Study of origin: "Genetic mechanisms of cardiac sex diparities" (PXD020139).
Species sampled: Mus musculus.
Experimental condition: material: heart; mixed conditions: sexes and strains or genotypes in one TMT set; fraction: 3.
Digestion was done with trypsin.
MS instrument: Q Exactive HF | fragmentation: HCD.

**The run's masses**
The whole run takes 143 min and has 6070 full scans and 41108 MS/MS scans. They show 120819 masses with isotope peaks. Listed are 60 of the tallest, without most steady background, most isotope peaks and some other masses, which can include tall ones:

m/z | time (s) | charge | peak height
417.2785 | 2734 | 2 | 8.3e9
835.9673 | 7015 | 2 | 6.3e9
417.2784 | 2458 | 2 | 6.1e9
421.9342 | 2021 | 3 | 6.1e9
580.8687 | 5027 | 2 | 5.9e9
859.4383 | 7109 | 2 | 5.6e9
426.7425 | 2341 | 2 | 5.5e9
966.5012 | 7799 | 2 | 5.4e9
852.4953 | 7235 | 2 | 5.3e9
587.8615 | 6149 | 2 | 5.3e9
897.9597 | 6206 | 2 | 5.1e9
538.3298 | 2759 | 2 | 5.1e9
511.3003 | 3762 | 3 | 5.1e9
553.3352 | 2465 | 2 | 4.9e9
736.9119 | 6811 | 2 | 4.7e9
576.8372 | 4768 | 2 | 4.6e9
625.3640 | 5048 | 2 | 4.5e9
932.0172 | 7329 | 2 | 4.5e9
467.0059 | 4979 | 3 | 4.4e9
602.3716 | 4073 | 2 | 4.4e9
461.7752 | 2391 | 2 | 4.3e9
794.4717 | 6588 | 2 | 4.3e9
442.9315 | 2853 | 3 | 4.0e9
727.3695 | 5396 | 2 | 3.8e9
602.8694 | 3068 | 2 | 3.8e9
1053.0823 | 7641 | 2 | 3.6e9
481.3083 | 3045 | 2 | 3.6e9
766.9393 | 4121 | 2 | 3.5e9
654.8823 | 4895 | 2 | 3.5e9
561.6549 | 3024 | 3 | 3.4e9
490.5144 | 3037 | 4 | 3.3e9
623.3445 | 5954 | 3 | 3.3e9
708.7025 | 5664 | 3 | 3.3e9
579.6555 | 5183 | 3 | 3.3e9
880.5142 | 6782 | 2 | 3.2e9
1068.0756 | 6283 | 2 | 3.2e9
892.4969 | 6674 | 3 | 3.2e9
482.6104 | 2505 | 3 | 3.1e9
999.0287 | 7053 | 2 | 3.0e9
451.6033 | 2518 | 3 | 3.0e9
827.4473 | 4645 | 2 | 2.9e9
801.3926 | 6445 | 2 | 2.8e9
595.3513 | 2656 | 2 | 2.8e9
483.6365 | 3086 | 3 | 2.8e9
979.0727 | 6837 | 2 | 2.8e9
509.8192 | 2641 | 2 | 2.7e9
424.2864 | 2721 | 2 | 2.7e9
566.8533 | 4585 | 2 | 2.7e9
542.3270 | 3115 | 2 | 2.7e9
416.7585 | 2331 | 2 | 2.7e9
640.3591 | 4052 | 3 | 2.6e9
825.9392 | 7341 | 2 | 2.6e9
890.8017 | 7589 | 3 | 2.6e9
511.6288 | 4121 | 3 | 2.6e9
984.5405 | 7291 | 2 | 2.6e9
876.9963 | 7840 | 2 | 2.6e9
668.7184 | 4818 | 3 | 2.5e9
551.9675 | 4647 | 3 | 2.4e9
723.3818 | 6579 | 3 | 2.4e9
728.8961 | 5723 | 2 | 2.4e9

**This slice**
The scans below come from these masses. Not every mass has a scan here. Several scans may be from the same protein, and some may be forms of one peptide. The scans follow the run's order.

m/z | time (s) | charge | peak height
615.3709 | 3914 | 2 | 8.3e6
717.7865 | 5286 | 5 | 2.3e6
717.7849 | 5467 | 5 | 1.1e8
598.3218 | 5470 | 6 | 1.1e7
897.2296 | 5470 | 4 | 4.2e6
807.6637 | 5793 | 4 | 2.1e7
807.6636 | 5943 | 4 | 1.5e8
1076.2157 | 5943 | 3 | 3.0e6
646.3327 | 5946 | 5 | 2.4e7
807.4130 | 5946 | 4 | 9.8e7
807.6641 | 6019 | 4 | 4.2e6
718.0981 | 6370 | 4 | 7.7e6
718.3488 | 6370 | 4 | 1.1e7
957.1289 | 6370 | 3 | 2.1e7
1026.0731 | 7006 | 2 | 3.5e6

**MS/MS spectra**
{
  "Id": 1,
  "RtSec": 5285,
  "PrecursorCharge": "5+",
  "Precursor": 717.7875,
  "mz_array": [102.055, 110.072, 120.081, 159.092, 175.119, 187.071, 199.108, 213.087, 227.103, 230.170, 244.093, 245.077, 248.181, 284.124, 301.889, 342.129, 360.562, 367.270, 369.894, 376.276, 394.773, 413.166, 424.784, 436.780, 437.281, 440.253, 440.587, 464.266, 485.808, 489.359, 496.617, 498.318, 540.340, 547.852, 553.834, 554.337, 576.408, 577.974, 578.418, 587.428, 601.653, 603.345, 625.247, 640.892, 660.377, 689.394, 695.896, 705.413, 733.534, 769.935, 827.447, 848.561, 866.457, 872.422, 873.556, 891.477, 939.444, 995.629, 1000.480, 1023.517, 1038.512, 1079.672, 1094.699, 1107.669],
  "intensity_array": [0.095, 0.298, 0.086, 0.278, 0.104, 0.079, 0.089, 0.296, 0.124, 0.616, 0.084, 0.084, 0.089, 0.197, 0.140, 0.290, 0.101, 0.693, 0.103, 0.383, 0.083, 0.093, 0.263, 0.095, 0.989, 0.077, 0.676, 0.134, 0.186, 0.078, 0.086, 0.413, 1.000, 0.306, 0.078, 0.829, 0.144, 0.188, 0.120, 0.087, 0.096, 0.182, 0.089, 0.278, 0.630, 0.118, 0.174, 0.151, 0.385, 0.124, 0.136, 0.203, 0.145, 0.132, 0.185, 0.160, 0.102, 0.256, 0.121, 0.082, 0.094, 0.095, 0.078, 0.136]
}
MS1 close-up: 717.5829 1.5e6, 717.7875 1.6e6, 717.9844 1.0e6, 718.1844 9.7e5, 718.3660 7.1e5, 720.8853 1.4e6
Fragment ions: 102.055 immonium E, 110.072 immonium H, 120.081 immonium F, 159.092 immonium W, 187.071 int(DA), 199.108 int(PE-CO), 213.087 int(PD), 227.103 int(PE), 230.170 intact tag, 244.093 int(DAG), 245.077 int(ED), 284.124 int(PDA), 342.129 int(PED), 367.270 y2(2+), 369.894 b7(3+), 376.276 y1, 413.166 int(DAPE), 424.784 y3(2+), 437.281 b5(2+), 440.587 b9(3+), 464.266 b10(3+), 485.808 b6(2+), 496.617 b11(3+), 498.318 y4(2+), 547.852 y5(2+), 554.337 b7(2+), 577.974 b13(3+), 587.428 b1, 601.653 b14(3+), 625.247 int(PDAPED), 640.892 y6(2+), 660.377 b9(2+), 695.896 b10(2+), 705.413 y7(2+), 733.534 y2, 769.935 y8(2+), 827.447 y9(2+), 848.561 y3, 866.457 b13(2+), 873.556 b5, 891.477 y11(2+), 995.629 y4, 1023.517 b17(2+), 1079.672 a7, 1094.699 y5, 1107.669 b7
Candidate: [TMT6plex]-K[TMT6plex]ASAGPHPDAPEDAGADEEWVFDK[TMT6plex]K[TMT6plex] at M+1
Reliability: 99%
Protein: Myosin-binding protein C, cardiac-type (Mybpc3, O70468)

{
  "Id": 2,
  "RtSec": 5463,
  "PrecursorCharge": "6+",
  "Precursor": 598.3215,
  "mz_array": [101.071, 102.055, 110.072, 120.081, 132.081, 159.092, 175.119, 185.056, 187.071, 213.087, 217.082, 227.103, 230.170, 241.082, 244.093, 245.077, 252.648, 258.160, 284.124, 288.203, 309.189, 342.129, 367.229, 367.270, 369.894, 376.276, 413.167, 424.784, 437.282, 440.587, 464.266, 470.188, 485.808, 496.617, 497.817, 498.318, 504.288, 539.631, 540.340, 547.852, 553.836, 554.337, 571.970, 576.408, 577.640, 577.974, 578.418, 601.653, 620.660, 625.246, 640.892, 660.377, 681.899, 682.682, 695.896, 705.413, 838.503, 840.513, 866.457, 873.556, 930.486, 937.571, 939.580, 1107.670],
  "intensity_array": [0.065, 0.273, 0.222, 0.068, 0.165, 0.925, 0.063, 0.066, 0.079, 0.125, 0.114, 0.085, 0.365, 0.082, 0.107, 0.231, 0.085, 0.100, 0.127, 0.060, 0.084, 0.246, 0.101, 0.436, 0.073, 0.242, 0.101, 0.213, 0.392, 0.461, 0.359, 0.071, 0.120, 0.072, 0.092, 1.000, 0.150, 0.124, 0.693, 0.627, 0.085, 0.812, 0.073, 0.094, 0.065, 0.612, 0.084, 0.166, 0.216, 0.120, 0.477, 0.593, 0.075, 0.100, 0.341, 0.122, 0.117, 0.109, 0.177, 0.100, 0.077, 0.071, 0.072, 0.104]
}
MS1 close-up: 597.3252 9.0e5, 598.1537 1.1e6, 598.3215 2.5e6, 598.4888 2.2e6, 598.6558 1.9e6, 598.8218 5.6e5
Fragment ions: 102.055 immonium E, 110.072 immonium H, 120.081 immonium F, 159.092 immonium W, 187.071 int(DA), 213.087 int(PD), 217.082 int(ED-CO), 227.103 int(PE), 230.170 intact tag, 244.093 int(DAG), 245.077 int(ED), 284.124 int(PDA), 342.129 int(PED), 367.270 y2(2+), 369.894 b7(3+), 376.276 y1, 413.167 int(DAPE), 424.784 y3(2+), 437.282 b5(2+), 440.587 b9(3+), 464.266 b10(3+), 470.188 int(PEDAG), 485.808 b6(2+), 496.617 b11(3+), 498.318 y4(2+), 539.631 b12(3+), 547.852 y5(2+), 554.337 b7(2+), 577.974 b13(3+), 601.653 b14(3+), 620.660 b15(3+), 625.246 int(PDAPED), 640.892 y6(2+), 660.377 b9(2+), 682.682 b17(3+), 695.896 b10(2+), 705.413 y7(2+), 866.457 b13(2+), 873.556 b5, 930.486 b15(2+), 1107.670 b7
Candidate: [TMT6plex]-K[TMT6plex]ASAGPHPDAPEDAGADEEWVFDK[TMT6plex]K[TMT6plex] at M+1
Reliability: 98%
Protein: Myosin-binding protein C, cardiac-type (Mybpc3, O70468)

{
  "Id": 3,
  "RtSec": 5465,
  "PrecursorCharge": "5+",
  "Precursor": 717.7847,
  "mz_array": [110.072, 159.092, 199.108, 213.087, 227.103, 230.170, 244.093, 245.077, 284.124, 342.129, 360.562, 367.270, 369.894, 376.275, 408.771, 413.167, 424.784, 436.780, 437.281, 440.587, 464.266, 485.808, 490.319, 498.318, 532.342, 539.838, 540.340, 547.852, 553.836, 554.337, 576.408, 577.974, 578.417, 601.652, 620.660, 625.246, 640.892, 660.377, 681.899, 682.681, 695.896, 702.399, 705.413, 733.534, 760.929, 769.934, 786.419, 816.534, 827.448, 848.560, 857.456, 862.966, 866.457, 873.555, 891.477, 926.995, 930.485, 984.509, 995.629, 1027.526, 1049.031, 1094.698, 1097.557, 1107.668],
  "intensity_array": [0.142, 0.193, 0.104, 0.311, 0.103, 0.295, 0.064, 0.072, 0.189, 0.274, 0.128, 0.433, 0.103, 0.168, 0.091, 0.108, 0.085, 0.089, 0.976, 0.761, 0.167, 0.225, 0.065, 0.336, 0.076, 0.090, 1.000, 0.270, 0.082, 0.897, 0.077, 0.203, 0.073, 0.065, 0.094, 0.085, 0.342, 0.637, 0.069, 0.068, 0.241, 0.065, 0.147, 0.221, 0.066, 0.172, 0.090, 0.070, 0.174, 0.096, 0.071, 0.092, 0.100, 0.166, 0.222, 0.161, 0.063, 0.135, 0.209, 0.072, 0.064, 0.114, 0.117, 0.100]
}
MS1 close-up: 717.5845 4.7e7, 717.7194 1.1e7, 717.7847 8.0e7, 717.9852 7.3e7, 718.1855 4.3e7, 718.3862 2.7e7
Fragment ions: 110.072 immonium H, 159.092 immonium W, 199.108 int(PE-CO), 213.087 int(PD), 227.103 int(PE), 230.170 intact tag, 244.093 int(DAG), 245.077 int(ED), 284.124 int(PDA), 342.129 int(PED), 367.270 y2(2+), 369.894 b7(3+), 376.275 y1, 408.771 b4(2+), 413.167 int(DAPE), 424.784 y3(2+), 437.281 b5(2+), 440.587 b9(3+), 464.266 b10(3+), 485.808 b6(2+), 498.318 y4(2+), 547.852 y5(2+), 554.337 b7(2+), 577.974 b13(3+), 601.652 b14(3+), 620.660 b15(3+), 625.246 int(PDAPED), 640.892 y6(2+), 660.377 b9(2+), 682.681 b17(3+), 695.896 b10(2+), 705.413 y7(2+), 733.534 y2, 760.929 y8-H2O(2+), 769.934 y8(2+), 816.534 b4, 827.448 y9(2+), 848.560 y3, 857.456 b13-H2O(2+), 862.966 y10(2+), 866.457 b13(2+), 873.555 b5, 891.477 y11(2+), 926.995 y12(2+), 930.485 b15(2+), 984.509 y13(2+), 995.629 y4, 1049.031 y14(2+), 1094.698 y5, 1097.557 y15(2+), 1107.668 b7
Candidate: [TMT6plex]-K[TMT6plex]ASAGPHPDAPEDAGADEEWVFDK[TMT6plex]K[TMT6plex] at M+1
Reliability: 98%
Protein: Myosin-binding protein C, cardiac-type (Mybpc3, O70468)

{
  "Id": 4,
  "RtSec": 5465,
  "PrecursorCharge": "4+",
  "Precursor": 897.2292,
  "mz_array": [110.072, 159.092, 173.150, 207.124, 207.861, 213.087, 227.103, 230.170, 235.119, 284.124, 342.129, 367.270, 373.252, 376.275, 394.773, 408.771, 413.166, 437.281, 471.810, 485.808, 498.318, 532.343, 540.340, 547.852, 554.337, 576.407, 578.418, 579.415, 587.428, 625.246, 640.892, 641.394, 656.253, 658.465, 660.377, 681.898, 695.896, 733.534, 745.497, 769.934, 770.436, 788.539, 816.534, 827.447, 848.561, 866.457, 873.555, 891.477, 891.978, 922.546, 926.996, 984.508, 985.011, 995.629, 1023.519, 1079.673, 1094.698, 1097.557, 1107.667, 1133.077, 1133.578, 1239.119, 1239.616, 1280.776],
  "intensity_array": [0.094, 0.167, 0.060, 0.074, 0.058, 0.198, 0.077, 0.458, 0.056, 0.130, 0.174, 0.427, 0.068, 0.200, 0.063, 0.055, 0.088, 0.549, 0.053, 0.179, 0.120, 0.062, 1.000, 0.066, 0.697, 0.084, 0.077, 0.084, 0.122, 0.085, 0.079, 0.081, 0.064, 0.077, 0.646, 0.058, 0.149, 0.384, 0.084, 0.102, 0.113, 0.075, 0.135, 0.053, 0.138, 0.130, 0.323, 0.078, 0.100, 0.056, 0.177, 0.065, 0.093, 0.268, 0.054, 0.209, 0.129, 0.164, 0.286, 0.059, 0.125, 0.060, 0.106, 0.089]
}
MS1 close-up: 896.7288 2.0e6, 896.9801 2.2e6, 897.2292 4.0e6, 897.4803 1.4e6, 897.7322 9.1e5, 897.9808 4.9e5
Fragment ions: 110.072 immonium H, 159.092 immonium W, 207.124 int(PH-CO), 213.087 int(PD), 227.103 int(PE), 230.170 intact tag, 235.119 int(PH), 284.124 int(PDA), 342.129 int(PED), 367.270 y2(2+), 373.252 b3(2+), 376.275 y1, 408.771 b4(2+), 413.166 int(DAPE), 437.281 b5(2+), 485.808 b6(2+), 498.318 y4(2+), 547.852 y5(2+), 554.337 b7(2+), 587.428 b1, 625.246 int(PDAPED), 640.892 y6(2+), 641.394 y6(2+) iso1, 658.465 b2, 660.377 b9(2+), 695.896 b10(2+), 733.534 y2, 745.497 b3, 769.934 y8(2+), 770.436 y8(2+) iso1, 788.539 a4, 816.534 b4, 827.447 y9(2+), 848.561 y3, 866.457 b13(2+), 873.555 b5, 891.477 y11(2+), 891.978 y11(2+) iso1, 926.996 y12(2+), 984.508 y13(2+), 985.011 y13(2+) iso1, 995.629 y4, 1023.519 b17(2+), 1079.673 a7, 1094.698 y5, 1097.557 y15(2+), 1107.667 b7, 1133.077 y16(2+), 1133.578 y16(2+) iso1, 1239.119 y18(2+), 1239.616 y18(2+) iso1, 1280.776 y6
Candidate: [TMT6plex]-K[TMT6plex]ASAGPHPDAPEDAGADEEWVFDK[TMT6plex]K[TMT6plex] at M+2
Reliability: 99%
Protein: Myosin-binding protein C, cardiac-type (Mybpc3, O70468)

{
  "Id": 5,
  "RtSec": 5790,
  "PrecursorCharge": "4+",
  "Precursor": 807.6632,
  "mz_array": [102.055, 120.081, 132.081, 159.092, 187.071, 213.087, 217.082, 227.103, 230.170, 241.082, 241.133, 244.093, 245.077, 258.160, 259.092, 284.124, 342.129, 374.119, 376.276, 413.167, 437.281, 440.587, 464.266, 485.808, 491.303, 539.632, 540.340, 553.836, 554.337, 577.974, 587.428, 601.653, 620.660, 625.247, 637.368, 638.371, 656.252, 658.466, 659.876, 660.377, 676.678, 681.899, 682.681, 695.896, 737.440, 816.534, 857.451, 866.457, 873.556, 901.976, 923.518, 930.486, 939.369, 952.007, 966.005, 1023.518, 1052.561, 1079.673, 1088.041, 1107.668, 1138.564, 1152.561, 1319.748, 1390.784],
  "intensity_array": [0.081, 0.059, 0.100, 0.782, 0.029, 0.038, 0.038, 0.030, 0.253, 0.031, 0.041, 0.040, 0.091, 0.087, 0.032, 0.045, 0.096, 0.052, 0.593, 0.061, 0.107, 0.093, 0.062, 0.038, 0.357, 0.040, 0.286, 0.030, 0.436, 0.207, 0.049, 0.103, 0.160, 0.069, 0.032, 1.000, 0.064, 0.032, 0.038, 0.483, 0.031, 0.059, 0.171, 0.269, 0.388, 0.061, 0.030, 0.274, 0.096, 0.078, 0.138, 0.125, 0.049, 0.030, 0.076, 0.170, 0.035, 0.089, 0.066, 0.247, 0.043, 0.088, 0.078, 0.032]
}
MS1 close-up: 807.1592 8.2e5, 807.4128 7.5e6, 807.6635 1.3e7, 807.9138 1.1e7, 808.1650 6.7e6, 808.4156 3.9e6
Fragment ions: 102.055 immonium E, 120.081 immonium F, 159.092 immonium W, 187.071 int(DA), 213.087 int(PD), 217.082 int(ED-CO), 227.103 int(PE), 230.170 intact tag, 241.082 int(EE-H2O), 244.093 int(DAG), 245.077 int(ED), 259.092 int(EE), 284.124 int(PDA), 342.129 int(PED), 374.119 int(DEE), 376.276 y1, 413.167 int(DAPE), 437.281 b5(2+), 440.587 b9(3+), 464.266 b10(3+), 485.808 b6(2+), 491.303 y2, 539.632 b12(3+), 554.337 b7(2+), 577.974 b13(3+), 587.428 b1, 601.653 b14(3+), 620.660 b15(3+), 625.247 int(PDAPED), 638.371 y3, 658.466 b2, 660.377 b9(2+), 682.681 b17(3+), 695.896 b10(2+), 737.440 y4, 816.534 b4, 857.451 b13-H2O(2+), 866.457 b13(2+), 873.556 b5, 901.976 b14(2+), 923.518 y5, 930.486 b15(2+), 966.005 b16(2+), 1023.518 b17(2+), 1052.561 y6, 1079.673 a7, 1088.041 b18(2+), 1107.668 b7, 1152.561 b19(2+), 1319.748 b9, 1390.784 b10
Candidate: [TMT6plex]-K[TMT6plex]ASAGPHPDAPEDAGADEEWVFDK[TMT6plex] at M+1
Reliability: 99%
Protein: Myosin-binding protein C, cardiac-type (Mybpc3, O70468)

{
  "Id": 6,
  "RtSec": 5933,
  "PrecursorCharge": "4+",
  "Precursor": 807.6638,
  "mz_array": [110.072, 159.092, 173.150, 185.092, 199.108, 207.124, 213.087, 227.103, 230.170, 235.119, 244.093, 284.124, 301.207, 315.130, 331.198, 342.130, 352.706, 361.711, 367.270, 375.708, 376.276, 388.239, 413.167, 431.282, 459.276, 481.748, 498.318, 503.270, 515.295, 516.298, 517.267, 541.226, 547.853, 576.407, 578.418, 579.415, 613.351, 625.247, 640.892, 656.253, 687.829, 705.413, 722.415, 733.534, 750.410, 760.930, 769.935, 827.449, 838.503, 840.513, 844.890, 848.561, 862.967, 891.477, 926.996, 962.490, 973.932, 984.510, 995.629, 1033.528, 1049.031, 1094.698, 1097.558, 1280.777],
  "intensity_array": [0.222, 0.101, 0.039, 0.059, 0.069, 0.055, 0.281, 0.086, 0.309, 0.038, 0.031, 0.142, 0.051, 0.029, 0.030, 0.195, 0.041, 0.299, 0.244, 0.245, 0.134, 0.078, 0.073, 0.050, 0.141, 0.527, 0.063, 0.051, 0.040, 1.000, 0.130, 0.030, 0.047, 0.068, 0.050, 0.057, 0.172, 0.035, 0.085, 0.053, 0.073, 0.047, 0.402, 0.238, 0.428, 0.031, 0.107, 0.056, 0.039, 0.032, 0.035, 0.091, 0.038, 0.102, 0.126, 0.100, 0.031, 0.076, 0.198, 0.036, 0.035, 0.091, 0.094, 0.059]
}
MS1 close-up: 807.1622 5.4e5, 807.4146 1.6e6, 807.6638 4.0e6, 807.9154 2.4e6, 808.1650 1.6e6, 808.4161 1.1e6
Fragment ions: 110.072 immonium H, 159.092 immonium W, 185.092 int(PD-CO), 199.108 int(PE-CO), 207.124 int(PH-CO), 213.087 int(PD), 227.103 int(PE), 230.170 intact tag, 235.119 int(PH), 244.093 int(DAG), 284.124 int(PDA), 301.207 b1, 315.130 int(DAGA), 342.130 int(PED), 367.270 y2(2+), 375.708 b6(2+), 376.276 y1, 388.239 b2, 413.167 int(DAPE), 431.282 a3, 459.276 b3, 481.748 b8(2+), 498.318 y4(2+), 516.298 b4, 517.267 b9(2+), 541.226 int(PEDAGA), 547.853 y5(2+), 613.351 b5, 625.247 int(PDAPED), 640.892 y6(2+), 687.829 b12(2+), 705.413 y7(2+), 722.415 a6, 733.534 y2, 750.410 b6, 760.930 y8-H2O(2+), 769.935 y8(2+), 827.449 y9(2+), 844.890 b16(2+), 848.561 y3, 862.967 y10(2+), 891.477 y11(2+), 926.996 y12(2+), 962.490 b8, 973.932 b18(2+), 984.510 y13(2+), 995.629 y4, 1033.528 b9, 1049.031 y14(2+), 1094.698 y5, 1097.558 y15(2+), 1280.777 y6
Candidate: [TMT6plex]-ASAGPHPDAPEDAGADEEWVFDK[TMT6plex]K[TMT6plex] at M+1
Reliability: 99%
Protein: Myosin-binding protein C, cardiac-type (Mybpc3, O70468)

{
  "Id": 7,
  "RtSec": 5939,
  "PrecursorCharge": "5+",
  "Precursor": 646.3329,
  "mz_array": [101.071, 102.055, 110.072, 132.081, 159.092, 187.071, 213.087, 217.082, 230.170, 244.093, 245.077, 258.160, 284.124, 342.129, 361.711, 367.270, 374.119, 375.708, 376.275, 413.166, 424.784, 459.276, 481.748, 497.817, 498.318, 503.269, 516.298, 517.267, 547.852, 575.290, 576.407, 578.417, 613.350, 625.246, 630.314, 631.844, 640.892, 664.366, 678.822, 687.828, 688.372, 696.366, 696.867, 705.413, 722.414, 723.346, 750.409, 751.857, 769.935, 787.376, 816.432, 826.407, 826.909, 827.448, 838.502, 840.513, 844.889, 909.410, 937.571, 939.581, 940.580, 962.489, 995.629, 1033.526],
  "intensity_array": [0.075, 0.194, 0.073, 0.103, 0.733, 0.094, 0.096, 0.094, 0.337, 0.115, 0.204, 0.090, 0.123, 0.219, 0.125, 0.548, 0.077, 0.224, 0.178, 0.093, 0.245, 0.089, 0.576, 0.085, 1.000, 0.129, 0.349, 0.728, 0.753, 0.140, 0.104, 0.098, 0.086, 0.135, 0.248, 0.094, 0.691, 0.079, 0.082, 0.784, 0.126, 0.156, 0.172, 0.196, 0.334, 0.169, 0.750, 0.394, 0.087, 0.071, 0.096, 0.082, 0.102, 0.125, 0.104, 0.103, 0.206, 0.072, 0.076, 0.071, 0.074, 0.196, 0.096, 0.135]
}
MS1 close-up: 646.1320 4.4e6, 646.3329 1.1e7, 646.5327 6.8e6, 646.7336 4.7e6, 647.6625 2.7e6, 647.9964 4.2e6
Fragment ions: 102.055 immonium E, 110.072 immonium H, 159.092 immonium W, 187.071 int(DA), 213.087 int(PD), 217.082 int(ED-CO), 230.170 intact tag, 244.093 int(DAG), 245.077 int(ED), 284.124 int(PDA), 342.129 int(PED), 367.270 y2(2+), 374.119 int(DEE), 375.708 b6(2+), 376.275 y1, 413.166 int(DAPE), 424.784 y3(2+), 459.276 b3, 481.748 b8(2+), 498.318 y4(2+), 516.298 b4, 517.267 b9(2+), 547.852 y5(2+), 613.350 b5, 625.246 int(PDAPED), 630.314 b11(2+), 640.892 y6(2+), 678.822 b12-H2O(2+), 687.828 b12(2+), 705.413 y7(2+), 722.414 a6, 723.346 b13(2+), 750.409 b6, 751.857 b14(2+), 769.935 y8(2+), 787.376 b15(2+), 826.407 y18(3+), 827.448 y9(2+), 844.889 b16(2+), 909.410 b17(2+), 962.489 b8, 995.629 y4, 1033.526 b9
Candidate: [TMT6plex]-ASAGPHPDAPEDAGADEEWVFDK[TMT6plex]K[TMT6plex] at M+1
Reliability: 99%
Protein: Myosin-binding protein C, cardiac-type (Mybpc3, O70468)

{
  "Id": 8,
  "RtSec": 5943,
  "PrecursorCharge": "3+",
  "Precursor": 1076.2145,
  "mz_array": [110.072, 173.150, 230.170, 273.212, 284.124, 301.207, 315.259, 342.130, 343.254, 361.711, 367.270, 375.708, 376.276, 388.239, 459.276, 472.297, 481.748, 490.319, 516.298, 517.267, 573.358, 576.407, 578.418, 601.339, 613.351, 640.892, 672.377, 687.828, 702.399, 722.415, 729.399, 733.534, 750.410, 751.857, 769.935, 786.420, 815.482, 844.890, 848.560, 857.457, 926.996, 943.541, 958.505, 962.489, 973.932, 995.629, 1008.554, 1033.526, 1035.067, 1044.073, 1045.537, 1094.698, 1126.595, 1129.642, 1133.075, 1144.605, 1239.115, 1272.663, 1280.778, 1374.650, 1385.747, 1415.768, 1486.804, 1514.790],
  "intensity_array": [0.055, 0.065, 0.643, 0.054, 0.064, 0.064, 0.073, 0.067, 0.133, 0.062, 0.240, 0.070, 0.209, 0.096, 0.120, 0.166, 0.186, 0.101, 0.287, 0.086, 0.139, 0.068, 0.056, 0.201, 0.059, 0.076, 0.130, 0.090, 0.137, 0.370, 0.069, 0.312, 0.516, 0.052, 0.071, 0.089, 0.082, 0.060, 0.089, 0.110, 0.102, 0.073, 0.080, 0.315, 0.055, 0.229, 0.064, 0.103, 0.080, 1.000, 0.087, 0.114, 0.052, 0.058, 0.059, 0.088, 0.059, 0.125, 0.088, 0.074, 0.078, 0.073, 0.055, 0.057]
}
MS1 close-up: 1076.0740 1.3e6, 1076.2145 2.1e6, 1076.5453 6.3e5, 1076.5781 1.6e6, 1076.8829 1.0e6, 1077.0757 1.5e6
Fragment ions: 110.072 immonium H, 230.170 intact tag, 273.212 a1, 284.124 int(PDA), 301.207 b1, 342.130 int(PED), 367.270 y2(2+), 375.708 b6(2+), 376.276 y1, 388.239 b2, 459.276 b3, 481.748 b8(2+), 516.298 b4, 517.267 b9(2+), 613.351 b5, 640.892 y6(2+), 687.828 b12(2+), 722.415 a6, 733.534 y2, 750.410 b6, 751.857 b14(2+), 769.935 y8(2+), 844.890 b16(2+), 848.560 y3, 926.996 y12(2+), 962.489 b8, 973.932 b18(2+), 995.629 y4, 1033.526 b9, 1094.698 y5, 1133.075 y16(2+), 1239.115 y18(2+), 1280.778 y6, 1374.650 b12
Candidate: [TMT6plex]-ASAGPHPDAPEDAGADEEWVFDK[TMT6plex]K[TMT6plex]
Reliability: 99%
Protein: Myosin-binding protein C, cardiac-type (Mybpc3, O70468)
Probably mixed in: [TMT6plex]-LEEAGGATSVQIEM[Oxidation]NK[TMT6plex] (2+), giving 472.297 b2, 490.319 y2, 601.339 b3, 672.377 b4, 729.399 b5, 786.420 b6, 857.457 b7, 958.505 b8, 1045.537 b9, 1144.605 b10, 1272.663 b11, 1385.747 b12, 1514.790 b13

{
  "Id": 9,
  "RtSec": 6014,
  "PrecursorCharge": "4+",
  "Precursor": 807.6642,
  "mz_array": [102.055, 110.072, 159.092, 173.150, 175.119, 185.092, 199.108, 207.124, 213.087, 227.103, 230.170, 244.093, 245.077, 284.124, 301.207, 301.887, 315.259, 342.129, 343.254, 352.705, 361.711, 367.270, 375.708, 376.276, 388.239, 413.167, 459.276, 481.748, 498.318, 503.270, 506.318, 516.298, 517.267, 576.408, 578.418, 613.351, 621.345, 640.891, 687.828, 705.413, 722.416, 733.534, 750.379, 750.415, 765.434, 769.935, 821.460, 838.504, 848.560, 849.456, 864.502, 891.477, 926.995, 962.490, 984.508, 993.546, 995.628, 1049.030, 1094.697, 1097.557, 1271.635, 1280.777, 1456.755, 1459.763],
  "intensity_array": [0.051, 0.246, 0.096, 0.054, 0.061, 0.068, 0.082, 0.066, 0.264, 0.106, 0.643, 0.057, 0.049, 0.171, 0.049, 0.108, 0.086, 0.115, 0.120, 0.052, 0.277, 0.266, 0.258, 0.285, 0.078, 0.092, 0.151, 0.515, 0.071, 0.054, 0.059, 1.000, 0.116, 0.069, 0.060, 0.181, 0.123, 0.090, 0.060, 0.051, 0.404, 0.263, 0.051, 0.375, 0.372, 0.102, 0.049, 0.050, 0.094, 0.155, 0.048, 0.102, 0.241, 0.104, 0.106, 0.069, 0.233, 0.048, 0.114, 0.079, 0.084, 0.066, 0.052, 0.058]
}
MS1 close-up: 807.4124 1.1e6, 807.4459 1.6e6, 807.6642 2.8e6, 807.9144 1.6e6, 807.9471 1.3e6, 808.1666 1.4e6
Fragment ions: 102.055 immonium E, 110.072 immonium H, 159.092 immonium W, 185.092 int(PD-CO), 199.108 int(PE-CO), 213.087 int(PD), 227.103 int(PE), 230.170 intact tag, 244.093 int(DAG), 245.077 int(ED), 284.124 int(PDA), 301.207 b1, 342.129 int(PED), 367.270 y2(2+), 375.708 b6(2+), 376.276 y1, 388.239 b2, 413.167 int(DAPE), 459.276 b3, 481.748 b8(2+), 498.318 y4(2+), 516.298 b4, 517.267 b9(2+), 613.351 b5, 640.891 y6(2+), 687.828 b12(2+), 705.413 y7(2+), 722.416 a6, 733.534 y2, 750.415 b6, 769.935 y8(2+), 848.560 y3, 891.477 y11(2+), 926.995 y12(2+), 962.490 b8, 984.508 y13(2+), 995.628 y4, 1049.030 y14(2+), 1094.697 y5, 1097.557 y15(2+), 1280.777 y6
Candidate: [TMT6plex]-ASAGPHPDAPEDAGADEEWVFDK[TMT6plex]K[TMT6plex] at M+1
Reliability: 99%
Protein: Myosin-binding protein C, cardiac-type (Mybpc3, O70468)

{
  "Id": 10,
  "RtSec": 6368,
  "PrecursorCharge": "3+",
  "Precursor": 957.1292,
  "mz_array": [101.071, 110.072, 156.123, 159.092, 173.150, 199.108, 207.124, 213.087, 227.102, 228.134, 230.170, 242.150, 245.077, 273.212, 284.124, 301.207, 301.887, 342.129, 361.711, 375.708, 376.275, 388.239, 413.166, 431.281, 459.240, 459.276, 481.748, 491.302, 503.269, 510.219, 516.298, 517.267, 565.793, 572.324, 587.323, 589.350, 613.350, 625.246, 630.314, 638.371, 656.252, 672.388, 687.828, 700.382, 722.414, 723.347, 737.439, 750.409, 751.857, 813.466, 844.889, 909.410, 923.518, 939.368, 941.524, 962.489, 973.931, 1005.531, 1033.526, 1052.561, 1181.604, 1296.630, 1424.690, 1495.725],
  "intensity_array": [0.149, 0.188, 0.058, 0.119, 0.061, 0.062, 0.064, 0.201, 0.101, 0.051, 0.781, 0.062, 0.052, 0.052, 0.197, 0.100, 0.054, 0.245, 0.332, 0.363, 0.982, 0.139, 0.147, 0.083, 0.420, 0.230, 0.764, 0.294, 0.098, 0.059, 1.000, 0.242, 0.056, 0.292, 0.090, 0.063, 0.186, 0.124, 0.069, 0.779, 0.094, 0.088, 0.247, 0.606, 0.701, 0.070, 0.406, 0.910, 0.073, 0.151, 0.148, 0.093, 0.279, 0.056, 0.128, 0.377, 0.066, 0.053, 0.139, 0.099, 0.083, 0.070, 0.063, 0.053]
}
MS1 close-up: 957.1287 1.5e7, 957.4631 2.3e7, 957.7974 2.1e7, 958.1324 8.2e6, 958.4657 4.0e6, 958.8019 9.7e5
Against scan 8, the neutral mass is about 357.26 Da lighter. The peaks in common include scan 8's b8(2+), b9, b9(2+), b12(2+), b14(2+), b16(2+), b18(2+) and y1. Moved by the same mass: that scan's y3 to 491.302 (y2 here), y4 to 638.371 (y3 here), y5 to 737.439 (y4 here), y6 to 923.518 (y5 here).
Fragment ions: 110.072 immonium H, 159.092 immonium W, 199.108 int(PE-CO), 213.087 int(PD), 227.102 int(PE), 230.170 intact tag, 245.077 int(ED), 273.212 a1, 284.124 int(PDA), 301.207 b1, 342.129 int(PED), 375.708 b6(2+), 376.275 y1, 388.239 b2, 413.166 int(DAPE), 431.281 a3, 459.276 b3, 481.748 b8(2+), 491.302 y2, 510.219 int(PDAPE), 516.298 b4, 517.267 b9(2+), 565.793 b10(2+), 613.350 b5, 625.246 int(PDAPED), 630.314 b11(2+), 638.371 y3, 687.828 b12(2+), 722.414 a6, 723.347 b13(2+), 737.439 y4, 750.409 b6, 751.857 b14(2+), 844.889 b16(2+), 909.410 b17(2+), 923.518 y5, 962.489 b8, 973.931 b18(2+), 1005.531 a9, 1033.526 b9, 1052.561 y6, 1181.604 y7, 1296.630 y8, 1424.690 y10, 1495.725 y11
Candidate: [TMT6plex]-ASAGPHPDAPEDAGADEEWVFDK[TMT6plex]
Reliability: 99%
Protein: Myosin-binding protein C, cardiac-type (Mybpc3, O70468)

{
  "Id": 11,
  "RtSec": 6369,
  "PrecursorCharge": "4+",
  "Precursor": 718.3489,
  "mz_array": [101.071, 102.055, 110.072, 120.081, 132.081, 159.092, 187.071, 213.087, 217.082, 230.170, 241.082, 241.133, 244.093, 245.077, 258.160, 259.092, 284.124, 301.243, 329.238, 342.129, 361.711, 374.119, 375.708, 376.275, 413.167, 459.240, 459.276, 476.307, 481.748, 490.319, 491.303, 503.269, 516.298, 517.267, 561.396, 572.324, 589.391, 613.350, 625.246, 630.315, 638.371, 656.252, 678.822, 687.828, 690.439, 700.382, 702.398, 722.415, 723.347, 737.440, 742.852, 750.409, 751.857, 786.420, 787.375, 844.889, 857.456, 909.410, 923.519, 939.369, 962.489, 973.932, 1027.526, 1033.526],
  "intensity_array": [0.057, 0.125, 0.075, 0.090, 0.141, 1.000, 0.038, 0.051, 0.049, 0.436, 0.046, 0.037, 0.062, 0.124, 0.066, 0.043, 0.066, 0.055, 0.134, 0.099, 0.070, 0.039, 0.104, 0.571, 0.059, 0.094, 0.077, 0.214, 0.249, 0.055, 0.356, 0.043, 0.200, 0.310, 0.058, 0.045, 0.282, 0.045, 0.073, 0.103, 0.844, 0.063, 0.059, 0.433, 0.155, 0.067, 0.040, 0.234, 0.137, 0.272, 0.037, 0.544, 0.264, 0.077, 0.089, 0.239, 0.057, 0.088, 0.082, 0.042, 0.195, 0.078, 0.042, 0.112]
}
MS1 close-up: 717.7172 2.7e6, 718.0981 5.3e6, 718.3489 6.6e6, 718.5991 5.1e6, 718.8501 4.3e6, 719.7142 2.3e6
Fragment ions: 102.055 immonium E, 110.072 immonium H, 120.081 immonium F, 159.092 immonium W, 187.071 int(DA), 213.087 int(PD), 217.082 int(ED-CO), 230.170 intact tag, 241.082 int(EE-H2O), 244.093 int(DAG), 245.077 int(ED), 259.092 int(EE), 284.124 int(PDA), 342.129 int(PED), 374.119 int(DEE), 375.708 b6(2+), 376.275 y1, 413.167 int(DAPE), 459.276 b3, 481.748 b8(2+), 491.303 y2, 516.298 b4, 517.267 b9(2+), 613.350 b5, 625.246 int(PDAPED), 630.315 b11(2+), 638.371 y3, 678.822 b12-H2O(2+), 687.828 b12(2+), 722.415 a6, 723.347 b13(2+), 737.440 y4, 742.852 b14-H2O(2+), 750.409 b6, 751.857 b14(2+), 787.375 b15(2+), 844.889 b16(2+), 909.410 b17(2+), 923.519 y5, 962.489 b8, 973.932 b18(2+), 1033.526 b9
Candidate: [TMT6plex]-ASAGPHPDAPEDAGADEEWVFDK[TMT6plex] at M+1
Reliability: 99%
Protein: Myosin-binding protein C, cardiac-type (Mybpc3, O70468)

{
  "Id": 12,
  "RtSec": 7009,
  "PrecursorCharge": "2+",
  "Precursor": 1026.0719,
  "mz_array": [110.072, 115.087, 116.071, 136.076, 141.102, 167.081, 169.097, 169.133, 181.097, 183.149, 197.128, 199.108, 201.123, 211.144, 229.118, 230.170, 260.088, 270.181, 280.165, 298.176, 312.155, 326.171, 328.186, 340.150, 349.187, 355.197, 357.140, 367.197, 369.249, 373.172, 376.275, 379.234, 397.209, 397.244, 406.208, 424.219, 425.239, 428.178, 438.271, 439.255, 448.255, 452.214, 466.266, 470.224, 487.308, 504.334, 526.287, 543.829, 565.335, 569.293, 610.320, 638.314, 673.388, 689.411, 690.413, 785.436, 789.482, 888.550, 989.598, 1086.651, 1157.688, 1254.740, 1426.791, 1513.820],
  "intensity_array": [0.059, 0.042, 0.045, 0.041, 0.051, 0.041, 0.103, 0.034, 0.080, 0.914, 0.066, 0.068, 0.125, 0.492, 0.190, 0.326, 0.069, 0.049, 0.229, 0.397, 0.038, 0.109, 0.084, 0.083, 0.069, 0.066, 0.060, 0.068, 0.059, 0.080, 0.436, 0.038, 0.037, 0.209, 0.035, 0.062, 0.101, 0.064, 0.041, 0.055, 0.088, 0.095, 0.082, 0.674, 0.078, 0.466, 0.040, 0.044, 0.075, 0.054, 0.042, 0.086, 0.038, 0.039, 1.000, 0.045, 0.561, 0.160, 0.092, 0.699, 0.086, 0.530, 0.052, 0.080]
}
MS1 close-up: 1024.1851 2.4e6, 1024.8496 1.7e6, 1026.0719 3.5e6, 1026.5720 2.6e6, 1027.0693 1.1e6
Fragment ions: 141.102 int(PA-CO), 169.097 int(PA), 169.133 int(VP-CO), 181.097 int(PT-H2O), 183.149 int(PI-CO), 197.128 int(VP), 199.108 int(PT), 201.123 a2, 211.144 int(PI), 229.118 b2, 230.170 intact tag, 260.088 int(SGD), 280.165 int(PIS-H2O), 298.176 int(PIS), 312.155 int(DVP), 328.186 b3, 355.197 int(PISG), 357.140 int(SGDP), 367.197 int(PAPT), 373.172 int(ISGD), 376.275 y1, 397.244 a4, 425.239 b4, 466.266 int(PAPTV), 470.224 int(PISGD), 487.308 y2-NH3, 504.334 y2, 565.335 int(PAPTVV), 673.388 y3-NH3, 690.413 y3, 789.482 y4, 888.550 y5, 989.598 y6, 1086.651 y7, 1157.688 y8, 1254.740 y9, 1426.791 y11, 1513.820 y12
Candidate: LDVPISGDPAPTVVWQK[TMT6plex]
Reliability: 99%
Protein: Myosin-binding protein C, cardiac-type (Mybpc3, O70468)

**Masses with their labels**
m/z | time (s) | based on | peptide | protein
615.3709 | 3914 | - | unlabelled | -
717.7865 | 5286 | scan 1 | [TMT6plex]-K[TMT6plex]ASAGPHPDAPEDAGADEEWVFDK[TMT6plex]K[TMT6plex] at M+1 | Mybpc3
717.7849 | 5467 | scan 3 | [TMT6plex]-K[TMT6plex]ASAGPHPDAPEDAGADEEWVFDK[TMT6plex]K[TMT6plex] at M+1 | Mybpc3
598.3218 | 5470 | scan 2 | [TMT6plex]-K[TMT6plex]ASAGPHPDAPEDAGADEEWVFDK[TMT6plex]K[TMT6plex] at M+1 | Mybpc3
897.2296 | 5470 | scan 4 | [TMT6plex]-K[TMT6plex]ASAGPHPDAPEDAGADEEWVFDK[TMT6plex]K[TMT6plex] at M+2 | Mybpc3
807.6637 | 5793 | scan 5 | [TMT6plex]-K[TMT6plex]ASAGPHPDAPEDAGADEEWVFDK[TMT6plex] at M+1 | Mybpc3
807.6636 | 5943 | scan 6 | [TMT6plex]-ASAGPHPDAPEDAGADEEWVFDK[TMT6plex]K[TMT6plex] at M+1 | Mybpc3
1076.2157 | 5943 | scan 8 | [TMT6plex]-ASAGPHPDAPEDAGADEEWVFDK[TMT6plex]K[TMT6plex] | Mybpc3
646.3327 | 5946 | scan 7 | [TMT6plex]-ASAGPHPDAPEDAGADEEWVFDK[TMT6plex]K[TMT6plex] at M+1 | Mybpc3
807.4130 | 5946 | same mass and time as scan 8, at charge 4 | [TMT6plex]-ASAGPHPDAPEDAGADEEWVFDK[TMT6plex]K[TMT6plex] | Mybpc3
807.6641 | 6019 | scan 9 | [TMT6plex]-ASAGPHPDAPEDAGADEEWVFDK[TMT6plex]K[TMT6plex] at M+1 | Mybpc3
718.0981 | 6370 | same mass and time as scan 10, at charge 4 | [TMT6plex]-ASAGPHPDAPEDAGADEEWVFDK[TMT6plex] | Mybpc3
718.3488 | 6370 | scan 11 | [TMT6plex]-ASAGPHPDAPEDAGADEEWVFDK[TMT6plex] at M+1 | Mybpc3
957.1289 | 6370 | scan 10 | [TMT6plex]-ASAGPHPDAPEDAGADEEWVFDK[TMT6plex] | Mybpc3
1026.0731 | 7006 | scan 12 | LDVPISGDPAPTVVWQK[TMT6plex] | Mybpc3

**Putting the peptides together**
- Scans 1, 2, 3, 4, 5, 6, 7, 8, 9, 10, 11 and 12: 5 peptides of Myosin-binding protein C, cardiac-type (Mybpc3, O70468). These scans cover residues 665-681 and 688-712 of its 1270 residues.